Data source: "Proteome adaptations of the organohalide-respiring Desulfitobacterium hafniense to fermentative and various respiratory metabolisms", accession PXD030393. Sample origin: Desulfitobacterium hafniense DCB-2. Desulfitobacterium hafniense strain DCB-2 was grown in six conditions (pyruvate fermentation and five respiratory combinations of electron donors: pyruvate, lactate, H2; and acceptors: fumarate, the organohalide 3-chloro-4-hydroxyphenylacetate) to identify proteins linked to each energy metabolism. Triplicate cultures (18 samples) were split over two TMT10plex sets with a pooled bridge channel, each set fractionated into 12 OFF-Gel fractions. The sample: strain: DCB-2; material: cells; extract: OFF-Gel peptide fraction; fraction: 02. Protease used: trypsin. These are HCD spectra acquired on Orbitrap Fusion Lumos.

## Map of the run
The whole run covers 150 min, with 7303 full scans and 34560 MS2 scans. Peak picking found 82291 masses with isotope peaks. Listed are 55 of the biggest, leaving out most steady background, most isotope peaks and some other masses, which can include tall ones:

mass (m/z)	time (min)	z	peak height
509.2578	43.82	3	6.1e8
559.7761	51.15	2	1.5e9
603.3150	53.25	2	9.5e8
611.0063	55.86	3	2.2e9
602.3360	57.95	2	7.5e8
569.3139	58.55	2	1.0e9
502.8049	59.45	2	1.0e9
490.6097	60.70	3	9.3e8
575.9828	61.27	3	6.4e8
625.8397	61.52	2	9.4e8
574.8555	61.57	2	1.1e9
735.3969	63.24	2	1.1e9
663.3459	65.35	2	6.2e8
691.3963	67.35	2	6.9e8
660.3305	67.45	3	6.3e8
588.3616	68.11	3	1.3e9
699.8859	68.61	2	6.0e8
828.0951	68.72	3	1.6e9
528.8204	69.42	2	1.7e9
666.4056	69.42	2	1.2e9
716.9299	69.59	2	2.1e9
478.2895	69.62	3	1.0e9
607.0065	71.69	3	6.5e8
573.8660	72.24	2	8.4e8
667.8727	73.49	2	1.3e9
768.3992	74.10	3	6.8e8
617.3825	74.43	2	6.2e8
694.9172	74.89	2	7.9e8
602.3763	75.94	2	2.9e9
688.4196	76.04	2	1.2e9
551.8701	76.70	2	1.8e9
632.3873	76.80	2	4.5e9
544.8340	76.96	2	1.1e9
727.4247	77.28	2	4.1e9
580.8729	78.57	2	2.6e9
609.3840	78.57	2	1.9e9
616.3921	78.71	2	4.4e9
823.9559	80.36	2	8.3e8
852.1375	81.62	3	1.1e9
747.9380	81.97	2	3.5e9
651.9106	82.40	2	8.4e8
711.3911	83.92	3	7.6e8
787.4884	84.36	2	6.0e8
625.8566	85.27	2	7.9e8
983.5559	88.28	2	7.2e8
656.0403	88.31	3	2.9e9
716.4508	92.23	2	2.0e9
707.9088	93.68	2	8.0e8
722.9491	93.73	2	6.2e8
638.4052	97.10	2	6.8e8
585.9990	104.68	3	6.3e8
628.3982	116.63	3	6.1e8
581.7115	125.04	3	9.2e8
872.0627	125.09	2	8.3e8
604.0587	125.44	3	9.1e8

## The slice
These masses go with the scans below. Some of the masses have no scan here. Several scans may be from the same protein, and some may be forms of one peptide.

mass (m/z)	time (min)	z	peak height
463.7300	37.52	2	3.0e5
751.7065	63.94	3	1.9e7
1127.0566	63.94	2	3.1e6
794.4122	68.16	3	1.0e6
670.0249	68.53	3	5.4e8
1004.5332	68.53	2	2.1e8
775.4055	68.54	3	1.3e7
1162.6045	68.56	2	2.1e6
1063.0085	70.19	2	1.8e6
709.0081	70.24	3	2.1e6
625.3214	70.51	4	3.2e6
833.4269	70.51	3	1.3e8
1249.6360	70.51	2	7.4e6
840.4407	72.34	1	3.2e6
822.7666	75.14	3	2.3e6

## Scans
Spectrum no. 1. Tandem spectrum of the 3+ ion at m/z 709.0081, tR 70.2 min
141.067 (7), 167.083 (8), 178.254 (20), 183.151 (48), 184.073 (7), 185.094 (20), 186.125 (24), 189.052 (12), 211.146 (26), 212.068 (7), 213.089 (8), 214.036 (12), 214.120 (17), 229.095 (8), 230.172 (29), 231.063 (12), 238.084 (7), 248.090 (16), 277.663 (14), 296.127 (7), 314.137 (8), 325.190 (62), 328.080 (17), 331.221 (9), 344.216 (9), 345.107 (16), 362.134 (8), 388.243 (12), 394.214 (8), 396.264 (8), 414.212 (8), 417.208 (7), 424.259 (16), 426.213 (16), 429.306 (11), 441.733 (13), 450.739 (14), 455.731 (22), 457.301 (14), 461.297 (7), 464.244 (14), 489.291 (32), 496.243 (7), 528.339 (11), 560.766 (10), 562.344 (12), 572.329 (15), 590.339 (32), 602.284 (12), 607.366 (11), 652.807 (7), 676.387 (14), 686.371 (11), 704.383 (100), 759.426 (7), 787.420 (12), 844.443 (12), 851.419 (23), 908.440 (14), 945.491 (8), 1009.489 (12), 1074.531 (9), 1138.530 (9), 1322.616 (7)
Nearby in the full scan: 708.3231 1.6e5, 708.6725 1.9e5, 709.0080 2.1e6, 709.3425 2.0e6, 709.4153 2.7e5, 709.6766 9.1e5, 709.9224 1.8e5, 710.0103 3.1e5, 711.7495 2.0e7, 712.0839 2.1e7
What it could be:
  [TMT6plex]-TGTTNM[Oxidation]GTETTPINVNND 0.99
From: Putative cell wall binding repeat 2-containing protein (Dhaf_4483, B8FWI6)
Peak identities: b5 704.383; internal-PIN 325.190; b4 590.339; b3 489.291; tag ion 230.172; b6 851.419; internal-PINV 424.259; y2 248.090; y3-NH3 345.107; b4-H2O 572.329; b7 908.440; a5 676.387; y2-NH3 231.063; b7-CH4SO 844.443; b6-CH4SO 787.420; b8 1009.489; b2 388.243; a4 562.344; b5-H2O 686.371; b9 1138.530; b9-CH4SO 1074.531; b1 331.221; y3 362.134; b8-CH4SO 945.491; a3 461.297; b11-H2O 1322.616

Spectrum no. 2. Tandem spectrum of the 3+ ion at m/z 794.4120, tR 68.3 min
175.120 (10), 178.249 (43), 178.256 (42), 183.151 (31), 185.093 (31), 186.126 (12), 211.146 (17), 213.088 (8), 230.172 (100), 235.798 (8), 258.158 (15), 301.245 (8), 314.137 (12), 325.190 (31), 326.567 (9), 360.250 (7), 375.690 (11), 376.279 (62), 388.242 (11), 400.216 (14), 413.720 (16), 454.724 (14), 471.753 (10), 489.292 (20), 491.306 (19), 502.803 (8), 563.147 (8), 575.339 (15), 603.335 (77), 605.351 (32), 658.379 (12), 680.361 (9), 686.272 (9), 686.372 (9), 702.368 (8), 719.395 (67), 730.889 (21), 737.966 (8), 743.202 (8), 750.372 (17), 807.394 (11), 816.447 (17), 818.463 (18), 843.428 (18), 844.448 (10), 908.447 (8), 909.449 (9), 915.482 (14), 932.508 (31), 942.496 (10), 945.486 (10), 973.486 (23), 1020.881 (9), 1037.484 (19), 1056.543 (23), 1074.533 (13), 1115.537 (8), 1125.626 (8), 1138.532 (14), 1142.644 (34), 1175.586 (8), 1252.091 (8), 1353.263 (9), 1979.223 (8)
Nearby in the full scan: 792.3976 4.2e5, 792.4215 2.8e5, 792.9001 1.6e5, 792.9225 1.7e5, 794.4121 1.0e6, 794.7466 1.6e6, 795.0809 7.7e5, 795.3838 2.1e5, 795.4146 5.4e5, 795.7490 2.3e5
What it could be:
  [TMT6plex]-GTTNM[Oxidation]GTETTPINVNNDK[TMT6plex] 0.99
From: Putative cell wall binding repeat 2-containing protein (Dhaf_4483, B8FWI6)
Peak identities: tag ion 230.172; b4 603.335; y4 719.395; y1 376.279; y8 1142.644; y3 605.351; y6 932.508; internal-PIN 325.190; b8-CH4SO 973.486; b3 489.292; b8 1037.484; y2 491.306; y5 818.463; b5 750.372; a4 575.339; y6-NH3 915.482; b9 1138.532; b9-CH4SO 1074.533; b6 807.394; b2 388.242; b7-CH4SO 844.448; b5-CH4SO 686.372; y4-NH3 702.368; y8-NH3 1125.626; b10-CH4SO 1175.586; b7 908.447; a2 360.250

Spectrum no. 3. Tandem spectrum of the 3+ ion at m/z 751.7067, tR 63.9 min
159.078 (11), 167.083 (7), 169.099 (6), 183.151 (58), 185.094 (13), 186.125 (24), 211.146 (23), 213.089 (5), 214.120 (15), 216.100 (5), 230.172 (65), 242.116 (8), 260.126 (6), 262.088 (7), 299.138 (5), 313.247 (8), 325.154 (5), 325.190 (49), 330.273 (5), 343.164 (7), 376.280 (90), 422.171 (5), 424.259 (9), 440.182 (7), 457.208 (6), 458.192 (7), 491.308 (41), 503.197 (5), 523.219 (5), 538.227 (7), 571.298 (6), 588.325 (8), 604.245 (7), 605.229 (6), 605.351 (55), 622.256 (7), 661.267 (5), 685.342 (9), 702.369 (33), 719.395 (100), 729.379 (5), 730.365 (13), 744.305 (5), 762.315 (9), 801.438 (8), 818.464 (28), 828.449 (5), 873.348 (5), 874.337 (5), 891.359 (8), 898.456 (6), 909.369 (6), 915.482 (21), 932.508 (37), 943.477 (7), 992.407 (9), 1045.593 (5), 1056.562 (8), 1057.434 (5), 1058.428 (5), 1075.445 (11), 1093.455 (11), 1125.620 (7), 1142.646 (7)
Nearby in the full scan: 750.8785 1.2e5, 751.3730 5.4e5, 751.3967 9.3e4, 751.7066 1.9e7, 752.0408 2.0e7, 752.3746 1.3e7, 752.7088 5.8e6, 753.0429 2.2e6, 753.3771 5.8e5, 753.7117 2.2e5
Compared with scan 2, the neutral mass is about 128.12 Da lighter. The peaks in common include that scan's y1, y2, y3, y4, y5, y6 and y8. Shifted by that mass: that scan's b2 to 260.126 (b3 here), b5 to 622.256 (b6 here), b8 to 909.369 (b9 here).
What it could be:
  TGTTNM[Oxidation]GTETTPINVNNDK[TMT6plex] 0.99
From: Putative cell wall binding repeat 2-containing protein (Dhaf_4483, B8FWI6)
Peak identities: y4 719.395; y1 376.280; tag ion 230.172; internal-PI-CO 183.151; y3 605.351; internal-PIN 325.190; y2 491.308; y6 932.508; y4-NH3 702.369; y5 818.464; internal-NV-CO 186.125; internal-PI 211.146; y6-NH3 915.482; internal-NV 214.120; b2 159.078; b11-H2O 1093.455; internal-PINV 424.259; b8-H2O 762.315; b10-H2O 992.407; y3-NH3 588.325; b3-H2O 242.116; b9-H2O 891.359; y5-NH3 801.438; b5-NH3 458.192; y8 1142.646; y8-NH3 1125.620; b6-H2O 604.245; b6 622.256; internal-NM[Oxidation] 262.088; b4-H2O 343.164; b9 909.369; b5-H2O 457.208; b6-NH3 605.229; b3 260.126; y7 1045.593; internal-TN 216.100; b7-H2O 661.267

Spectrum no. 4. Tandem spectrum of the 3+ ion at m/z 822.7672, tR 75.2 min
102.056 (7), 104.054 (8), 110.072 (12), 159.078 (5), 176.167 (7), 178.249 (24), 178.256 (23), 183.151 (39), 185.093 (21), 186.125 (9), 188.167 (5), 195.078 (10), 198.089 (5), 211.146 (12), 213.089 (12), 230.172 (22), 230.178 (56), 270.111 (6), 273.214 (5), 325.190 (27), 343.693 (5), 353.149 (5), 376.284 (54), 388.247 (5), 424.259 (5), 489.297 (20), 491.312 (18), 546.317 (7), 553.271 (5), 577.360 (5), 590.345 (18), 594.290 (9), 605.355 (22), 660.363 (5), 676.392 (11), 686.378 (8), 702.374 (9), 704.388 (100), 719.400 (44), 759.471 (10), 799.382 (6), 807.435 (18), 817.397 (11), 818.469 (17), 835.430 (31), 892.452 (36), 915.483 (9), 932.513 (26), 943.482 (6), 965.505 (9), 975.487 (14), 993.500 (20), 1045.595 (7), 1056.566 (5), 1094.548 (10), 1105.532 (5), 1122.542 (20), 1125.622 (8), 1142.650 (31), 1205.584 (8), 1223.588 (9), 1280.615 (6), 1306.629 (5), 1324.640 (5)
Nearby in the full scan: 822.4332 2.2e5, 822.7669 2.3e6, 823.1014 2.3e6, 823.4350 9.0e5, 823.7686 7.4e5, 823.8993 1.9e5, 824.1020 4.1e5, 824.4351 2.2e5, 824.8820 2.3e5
Against scan 3, the neutral mass is about 213.18 Da heavier. The peaks in common include scan 3's y1, y2, y3, y4, y5, y6, y7 and y8. Shifted by that mass: scan 3's b6 to 835.430, b9 to 1122.542.
What it could be:
  [TMT6plex]-TGTTNMGTETTPINVNNDK[TMT6plex] 0.99
From: Putative cell wall binding repeat 2-containing protein (Dhaf_4483, B8FWI6)
Peak identities: b5 704.388; y1 376.284; y4 719.400; internal-PI-CO 183.151; b7 892.452; b6 835.430; y8 1142.650; internal-PIN 325.190; y6 932.513; tag ion 230.172; y3 605.355; b3 489.297; b9 1122.542; b8 993.500; y13-H2O^2 807.435; y2 491.312; b4 590.345; y5 818.469; b8-H2O 975.487; internal-PI 211.146; a5 676.392; a9 1094.548; a8 965.505; y6-NH3 915.483; b10 1223.588; y4-NH3 702.374; y8-NH3 1125.622; imm(M) 104.054; b10-H2O 1205.584; b5-H2O 686.378; y7 1045.595; imm(E) 102.056; b11-H2O 1306.629; internal-PINV 424.259; internal-GT 159.078; b11 1324.640; b2 388.247; b9-NH3 1105.532

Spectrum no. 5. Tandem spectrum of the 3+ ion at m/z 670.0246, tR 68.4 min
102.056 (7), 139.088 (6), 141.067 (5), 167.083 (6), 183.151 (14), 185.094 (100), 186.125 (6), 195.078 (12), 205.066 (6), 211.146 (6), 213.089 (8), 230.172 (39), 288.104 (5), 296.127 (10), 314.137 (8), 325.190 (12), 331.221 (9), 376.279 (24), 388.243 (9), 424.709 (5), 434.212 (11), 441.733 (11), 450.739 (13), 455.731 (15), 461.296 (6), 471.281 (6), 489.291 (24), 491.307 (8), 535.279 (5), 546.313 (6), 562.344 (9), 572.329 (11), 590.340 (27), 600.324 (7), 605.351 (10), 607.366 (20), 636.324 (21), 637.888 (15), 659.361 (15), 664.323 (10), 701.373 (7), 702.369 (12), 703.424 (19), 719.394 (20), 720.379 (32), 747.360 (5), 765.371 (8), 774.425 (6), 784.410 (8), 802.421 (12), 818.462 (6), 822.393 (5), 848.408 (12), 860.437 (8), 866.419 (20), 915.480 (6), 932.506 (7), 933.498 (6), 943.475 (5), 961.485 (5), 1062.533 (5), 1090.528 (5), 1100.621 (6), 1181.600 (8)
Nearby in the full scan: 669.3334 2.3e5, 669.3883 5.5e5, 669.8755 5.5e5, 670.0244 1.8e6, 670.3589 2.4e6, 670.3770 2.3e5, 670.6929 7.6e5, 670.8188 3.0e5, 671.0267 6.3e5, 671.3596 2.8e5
Against scan 3, this peptide measures about 245.05 Da lighter. Recurring here: that scan's y1, y2, y3, y4, y5 and y6. Moved by the same mass: scan 3's b9 to 664.323 (b4 here).
What it could be:
  [TMT6plex]-M[Oxidation]GTETTPINVNNDK[TMT6plex] 0.99
From: Putative cell wall binding repeat 2-containing protein (Dhaf_4483, B8FWI6)
Peak identities: tag ion 230.172; y1 376.279; a4 636.324; b6 866.419; y4 719.394; b6-H2O 848.408; b6-CH4SO 802.421; internal-PIN 325.190; y4-NH3 702.369; y3 605.351; b4 664.323; b5 765.371; y2 491.307; imm(E) 102.056; b4-CH4SO 600.324; b5-CH4SO 701.373; y6 932.506; b3-CH4SO 471.281; y6-NH3 915.480; y5 818.462; b5-H2O 747.360; b3 535.279

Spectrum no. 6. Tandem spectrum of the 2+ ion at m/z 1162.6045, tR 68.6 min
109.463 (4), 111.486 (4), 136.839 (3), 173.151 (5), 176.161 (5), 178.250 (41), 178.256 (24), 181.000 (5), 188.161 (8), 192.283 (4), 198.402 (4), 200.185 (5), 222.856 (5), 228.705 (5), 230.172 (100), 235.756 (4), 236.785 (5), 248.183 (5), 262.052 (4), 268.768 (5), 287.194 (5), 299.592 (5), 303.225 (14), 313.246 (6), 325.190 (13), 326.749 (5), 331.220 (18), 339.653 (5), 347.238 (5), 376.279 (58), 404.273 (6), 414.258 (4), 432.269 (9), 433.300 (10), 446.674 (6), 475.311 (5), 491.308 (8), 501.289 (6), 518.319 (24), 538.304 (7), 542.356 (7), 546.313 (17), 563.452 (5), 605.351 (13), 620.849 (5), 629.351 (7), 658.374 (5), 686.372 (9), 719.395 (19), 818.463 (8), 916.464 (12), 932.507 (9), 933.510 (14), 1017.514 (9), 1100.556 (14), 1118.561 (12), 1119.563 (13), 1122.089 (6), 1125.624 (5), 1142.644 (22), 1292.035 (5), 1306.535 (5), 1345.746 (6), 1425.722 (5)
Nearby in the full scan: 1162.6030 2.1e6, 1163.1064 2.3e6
Against scan 2, this peptide measures about 57.02 Da lighter. Recurring here: that scan's y1, y2, y3, y4, y5, y6 and y8. Shifted by that mass: scan 2's b2 to 331.220 (b1 here), b3 to 432.269 (b2 here), b4 to 546.313 (b3 here).
What it could be:
  [TMT6plex]-TTNM[Oxidation]GTETTPINVNNDK[TMT6plex] 0.99
From: Putative cell wall binding repeat 2-containing protein (Dhaf_4483, B8FWI6)
Peak identities: tag ion 230.172; y1 376.279; a3 518.319; y8 1142.644; y4 719.395; b1 331.220; b3 546.313; a1 303.225; internal-PIN 325.190; b9-CH4SO iso1 1119.563; y3 605.351; b9-CH4SO 1118.561; b7-CH4SO 916.464; y6 932.507; b5-CH4SO 686.372; b8-CH4SO 1017.514; b2 432.269; y5 818.463; y2 491.308; b4-CH4SO 629.351; internal-PINVN 538.304; a2 404.273; y8-NH3 1125.624; b2-H2O 414.258

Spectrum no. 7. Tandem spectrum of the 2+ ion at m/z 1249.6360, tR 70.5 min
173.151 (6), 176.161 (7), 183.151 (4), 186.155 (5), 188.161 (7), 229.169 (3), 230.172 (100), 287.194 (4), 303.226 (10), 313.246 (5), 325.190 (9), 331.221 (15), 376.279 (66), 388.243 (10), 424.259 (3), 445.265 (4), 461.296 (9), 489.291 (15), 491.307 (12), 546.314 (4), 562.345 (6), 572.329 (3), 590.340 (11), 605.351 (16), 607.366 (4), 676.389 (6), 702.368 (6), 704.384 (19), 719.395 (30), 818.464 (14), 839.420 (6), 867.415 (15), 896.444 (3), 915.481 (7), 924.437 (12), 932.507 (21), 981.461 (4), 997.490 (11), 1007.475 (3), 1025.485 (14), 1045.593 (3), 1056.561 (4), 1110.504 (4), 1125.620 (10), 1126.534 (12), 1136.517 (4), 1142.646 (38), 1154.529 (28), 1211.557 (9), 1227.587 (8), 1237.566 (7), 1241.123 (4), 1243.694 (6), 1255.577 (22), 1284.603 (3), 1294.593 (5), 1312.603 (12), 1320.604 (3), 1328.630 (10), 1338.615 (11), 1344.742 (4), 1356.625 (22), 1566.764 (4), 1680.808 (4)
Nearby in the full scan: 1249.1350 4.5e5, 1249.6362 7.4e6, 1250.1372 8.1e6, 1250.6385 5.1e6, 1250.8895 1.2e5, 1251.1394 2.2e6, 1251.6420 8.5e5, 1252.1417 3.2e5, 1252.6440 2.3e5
Compared with scan 4, the neutral mass is about 31.98 Da heavier. The peaks in common include scan 4's y1, y2, y3, y4, y5, y6, y7 and y8. Shifted by that mass: scan 4's b6 to 867.415, b7 to 924.437, b8 to 1025.485, b9 to 1154.529, b10 to 1255.577.
What it could be:
  [TMT6plex]-TGTTNM[Dioxidation]GTETTPINVNNDK[TMT6plex] 0.90
From: Putative cell wall binding repeat 2-containing protein (Dhaf_4483, B8FWI6)
Peak identities: tag ion 230.172; y1 376.279; y8 1142.646; y4 719.395; b9 1154.529; b10 1255.577; b11 1356.625; y6 932.507; b5 704.384; y3 605.351; b6 867.415; b3 489.291; b1 331.221; b8 1025.485; y5 818.464; y2 491.307; a9 1126.534; b7 924.437; a8 997.490; b4 590.340; b11-H2O 1338.615; a1 303.226; b2 388.243; y8-NH3 1125.620; a11 1328.630; a3 461.296; internal-PIN 325.190; a10 1227.587; b10-H2O 1237.566; y6-NH3 915.481; a6 839.420; y4-NH3 702.368; a4 562.345; a5 676.389; y9 1243.694; precursor-NH3^2 1241.123; y10 1344.742; b13 1566.764; b14 1680.808; b9-H2O 1136.517; internal-PINV 424.259; y7 1045.593; b8-H2O 1007.475; b4-H2O 572.329; a7 896.444

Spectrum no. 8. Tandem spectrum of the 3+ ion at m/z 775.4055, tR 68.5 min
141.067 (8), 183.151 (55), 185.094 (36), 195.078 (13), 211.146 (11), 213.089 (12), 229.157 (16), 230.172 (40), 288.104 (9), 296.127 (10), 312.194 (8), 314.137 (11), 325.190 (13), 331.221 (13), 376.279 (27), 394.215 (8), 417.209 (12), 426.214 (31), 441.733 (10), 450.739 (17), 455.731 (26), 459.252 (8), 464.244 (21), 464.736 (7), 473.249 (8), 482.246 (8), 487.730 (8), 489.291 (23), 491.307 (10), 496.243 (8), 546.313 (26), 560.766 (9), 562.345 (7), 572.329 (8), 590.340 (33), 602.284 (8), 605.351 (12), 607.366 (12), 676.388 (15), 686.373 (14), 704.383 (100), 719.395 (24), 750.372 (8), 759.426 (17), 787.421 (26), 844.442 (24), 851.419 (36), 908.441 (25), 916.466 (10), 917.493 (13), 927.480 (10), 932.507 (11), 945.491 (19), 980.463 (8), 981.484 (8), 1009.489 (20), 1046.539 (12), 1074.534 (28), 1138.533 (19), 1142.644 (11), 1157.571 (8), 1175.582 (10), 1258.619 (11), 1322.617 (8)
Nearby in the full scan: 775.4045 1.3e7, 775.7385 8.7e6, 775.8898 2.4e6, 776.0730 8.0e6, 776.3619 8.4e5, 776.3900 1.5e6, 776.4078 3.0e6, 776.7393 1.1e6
Same neutral mass as scan 6, in a different charge state and at about the same time. Shared peaks include scan 6's b1, b3, y1, y2, y3, y4, y6 and y8.
What it could be:
  [TMT6plex]-TTNM[Oxidation]GTETTPINVNNDK[TMT6plex] 0.99
From: Putative cell wall binding repeat 2-containing protein (Dhaf_4483, B8FWI6)
Peak identities: tag ion 230.172; b6 851.419; y1 376.279; b6-CH4SO 787.421; b3 546.313; y4 719.395; b5-CH4SO 686.373; b1 331.221; y3 605.351; y6 932.507; y8 1142.644; b7-CH4SO 916.466; y2 491.307; b7 980.463; b5 750.372

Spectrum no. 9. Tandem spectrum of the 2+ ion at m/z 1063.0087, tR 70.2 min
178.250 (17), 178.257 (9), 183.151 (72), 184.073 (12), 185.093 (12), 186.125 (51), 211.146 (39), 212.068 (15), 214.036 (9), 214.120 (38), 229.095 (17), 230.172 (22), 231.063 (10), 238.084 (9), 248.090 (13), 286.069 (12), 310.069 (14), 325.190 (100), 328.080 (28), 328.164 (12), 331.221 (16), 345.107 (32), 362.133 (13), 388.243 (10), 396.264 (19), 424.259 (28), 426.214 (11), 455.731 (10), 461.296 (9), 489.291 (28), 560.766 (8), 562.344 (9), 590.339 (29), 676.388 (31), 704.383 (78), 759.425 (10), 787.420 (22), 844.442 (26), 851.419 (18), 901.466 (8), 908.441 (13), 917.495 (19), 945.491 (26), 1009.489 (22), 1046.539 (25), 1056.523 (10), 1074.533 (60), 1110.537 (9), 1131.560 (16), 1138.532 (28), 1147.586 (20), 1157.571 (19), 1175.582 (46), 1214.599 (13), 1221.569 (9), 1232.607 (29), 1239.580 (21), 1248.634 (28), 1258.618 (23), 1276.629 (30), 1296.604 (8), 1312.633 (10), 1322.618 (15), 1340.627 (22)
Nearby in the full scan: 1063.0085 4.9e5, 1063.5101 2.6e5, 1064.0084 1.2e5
The same neutral mass as scan 1, in a different charge state and at about the same time. Shared peaks include scan 1's b4, b5, b6, b7, b8, b9, y2 and y3.
What it could be:
  [TMT6plex]-TGTTNM[Oxidation]GTETTPINVNND 0.99
From: Putative cell wall binding repeat 2-containing protein (Dhaf_4483, B8FWI6)
Peak identities: internal-PIN 325.190; b5 704.383; b9-CH4SO 1074.533; b10-CH4SO 1175.582; y3-NH3 345.107; a5 676.388; b11-CH4SO 1276.629; b4 590.339; b9 1138.532; internal-PINV 424.259; b3 489.291; b8-CH4SO 945.491; b7-CH4SO 844.442; b8 1009.489; tag ion 230.172; b6-CH4SO 787.420; b11 1340.627; b10 1239.580; b6 851.419; b1 331.221; b11-H2O 1322.618; b7 908.441; y3 362.133; y2 248.090; internal-NVN 328.164; b2 388.243; a11 1312.633; y2-NH3 231.063; a4 562.344; a9 1110.537; b10-H2O 1221.569; a3 461.296

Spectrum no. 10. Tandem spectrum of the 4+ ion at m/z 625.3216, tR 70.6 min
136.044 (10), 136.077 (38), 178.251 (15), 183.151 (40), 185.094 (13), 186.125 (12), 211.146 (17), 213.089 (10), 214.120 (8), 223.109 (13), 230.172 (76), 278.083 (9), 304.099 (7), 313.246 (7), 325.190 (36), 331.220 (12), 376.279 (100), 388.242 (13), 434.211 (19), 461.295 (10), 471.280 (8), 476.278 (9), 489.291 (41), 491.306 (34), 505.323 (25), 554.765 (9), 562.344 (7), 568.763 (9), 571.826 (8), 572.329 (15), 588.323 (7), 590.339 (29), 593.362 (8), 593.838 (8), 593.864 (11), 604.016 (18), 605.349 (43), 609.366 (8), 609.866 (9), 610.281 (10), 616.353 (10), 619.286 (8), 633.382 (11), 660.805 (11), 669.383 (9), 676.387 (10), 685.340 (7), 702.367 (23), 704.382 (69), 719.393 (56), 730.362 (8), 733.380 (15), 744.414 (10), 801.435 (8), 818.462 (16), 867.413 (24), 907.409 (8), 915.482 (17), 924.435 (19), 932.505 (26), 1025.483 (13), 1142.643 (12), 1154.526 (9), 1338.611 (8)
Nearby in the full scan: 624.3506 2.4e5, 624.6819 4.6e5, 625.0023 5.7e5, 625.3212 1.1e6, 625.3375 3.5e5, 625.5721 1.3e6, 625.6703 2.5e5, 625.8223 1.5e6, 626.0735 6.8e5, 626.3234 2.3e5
The same neutral mass as scan 7, at another charge and at about the same time. The peaks in common include that scan's b9, y1, y2, y3, y4, y5, y6 and y8.
What it could be:
  [TMT6plex]-TGTTNM[Dioxidation]GTETTPINVNNDK[TMT6plex] 0.90
From: Putative cell wall binding repeat 2-containing protein (Dhaf_4483, B8FWI6)
Peak identities: y1 376.279; tag ion 230.172; b5 704.382; y4 719.393; y3 605.349; b3 489.291; internal-PI-CO 183.151; internal-PIN 325.190; y2 491.306; b4 590.339; y6 932.505; b6 867.413; y4-NH3 702.367; b7 924.435; internal-PI 211.146; y6-NH3 915.482; y5 818.462; b4-H2O 572.329; b8 1025.483; b2 388.242; internal-NV-CO 186.125; y8 1142.643; b1 331.220; a5 676.387; a3 461.295; internal-NM[Dioxidation] 278.083; b9 1154.526; b11-H2O 1338.611; y5-NH3 801.435; b3-H2O 471.280; y8^2 571.826; b7-NH3 907.409; internal-NV 214.120; y3-NH3 588.323; a4 562.344

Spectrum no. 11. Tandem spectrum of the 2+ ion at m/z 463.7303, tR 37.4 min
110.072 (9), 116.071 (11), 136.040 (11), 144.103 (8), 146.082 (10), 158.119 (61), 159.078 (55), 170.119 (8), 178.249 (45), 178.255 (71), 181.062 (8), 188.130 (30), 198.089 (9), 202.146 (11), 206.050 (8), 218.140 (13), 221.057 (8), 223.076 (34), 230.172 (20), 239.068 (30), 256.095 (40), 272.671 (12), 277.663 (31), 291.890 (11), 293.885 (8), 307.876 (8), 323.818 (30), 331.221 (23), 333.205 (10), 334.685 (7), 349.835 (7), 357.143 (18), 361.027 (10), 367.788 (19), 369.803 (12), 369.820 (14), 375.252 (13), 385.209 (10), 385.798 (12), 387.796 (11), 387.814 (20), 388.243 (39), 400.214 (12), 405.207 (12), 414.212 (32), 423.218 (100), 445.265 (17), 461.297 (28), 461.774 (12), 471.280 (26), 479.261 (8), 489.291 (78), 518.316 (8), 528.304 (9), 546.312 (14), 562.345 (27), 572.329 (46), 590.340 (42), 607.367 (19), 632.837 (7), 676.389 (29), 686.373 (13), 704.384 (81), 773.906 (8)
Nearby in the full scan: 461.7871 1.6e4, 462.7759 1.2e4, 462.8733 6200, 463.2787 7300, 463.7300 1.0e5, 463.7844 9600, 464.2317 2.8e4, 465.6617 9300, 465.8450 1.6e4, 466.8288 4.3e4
Against scan 1, this peptide measures about 1198.56 Da lighter. Recurring here: that scan's b1, b2, b3, b4 and b5.
What it could be:
  [TMT6plex]-TGTTNM[Oxidation]G 0.98
From: Putative cell wall binding repeat 2-containing protein (Dhaf_4483, B8FWI6)
Peak identities: b5 704.384; b3 489.291; y2-CH4SO 159.078; b4-H2O 572.329; b4 590.340; b2 388.243; y2 223.076; a5 676.389; a3 461.297; a4 562.345; b3-H2O 471.280; b1 331.221; tag ion 230.172; b5-H2O 686.373

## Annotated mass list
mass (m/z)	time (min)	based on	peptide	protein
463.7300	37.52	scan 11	[TMT6plex]-TGTTNM[Oxidation]G	Putative cell wall binding repeat 2-containing protein (B8FWI6)
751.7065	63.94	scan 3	TGTTNM[Oxidation]GTETTPINVNNDK[TMT6plex]	Putative cell wall binding repeat 2-containing protein (B8FWI6)
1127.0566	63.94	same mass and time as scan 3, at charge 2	TGTTNM[Oxidation]GTETTPINVNNDK[TMT6plex]	Putative cell wall binding repeat 2-containing protein (B8FWI6)
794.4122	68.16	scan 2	[TMT6plex]-GTTNM[Oxidation]GTETTPINVNNDK[TMT6plex]	Putative cell wall binding repeat 2-containing protein (B8FWI6)
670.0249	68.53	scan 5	[TMT6plex]-M[Oxidation]GTETTPINVNNDK[TMT6plex]	Putative cell wall binding repeat 2-containing protein (B8FWI6)
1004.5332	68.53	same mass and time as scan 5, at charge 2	[TMT6plex]-M[Oxidation]GTETTPINVNNDK[TMT6plex]	Putative cell wall binding repeat 2-containing protein (B8FWI6)
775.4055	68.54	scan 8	[TMT6plex]-TTNM[Oxidation]GTETTPINVNNDK[TMT6plex]	Putative cell wall binding repeat 2-containing protein (B8FWI6)
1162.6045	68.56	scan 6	[TMT6plex]-TTNM[Oxidation]GTETTPINVNNDK[TMT6plex]	Putative cell wall binding repeat 2-containing protein (B8FWI6)
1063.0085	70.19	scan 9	[TMT6plex]-TGTTNM[Oxidation]GTETTPINVNND	Putative cell wall binding repeat 2-containing protein (B8FWI6)
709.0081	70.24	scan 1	[TMT6plex]-TGTTNM[Oxidation]GTETTPINVNND	Putative cell wall binding repeat 2-containing protein (B8FWI6)
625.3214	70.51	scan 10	[TMT6plex]-TGTTNM[Dioxidation]GTETTPINVNNDK[TMT6plex]	Putative cell wall binding repeat 2-containing protein (B8FWI6)
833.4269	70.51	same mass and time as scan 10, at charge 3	[TMT6plex]-TGTTNM[Dioxidation]GTETTPINVNNDK[TMT6plex]	Putative cell wall binding repeat 2-containing protein (B8FWI6)
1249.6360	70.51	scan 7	[TMT6plex]-TGTTNM[Dioxidation]GTETTPINVNNDK[TMT6plex]	Putative cell wall binding repeat 2-containing protein (B8FWI6)
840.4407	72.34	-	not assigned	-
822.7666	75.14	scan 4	[TMT6plex]-TGTTNMGTETTPINVNNDK[TMT6plex]	Putative cell wall binding repeat 2-containing protein (B8FWI6)

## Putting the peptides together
- Scans 1, 2, 3, 4, 5, 6, 7, 8, 9, 10 and 11: 6 peptides of Putative cell wall binding repeat 2-containing protein (Dhaf_4483, B8FWI6). These scans cover residues 819-837 of its 1135 residues.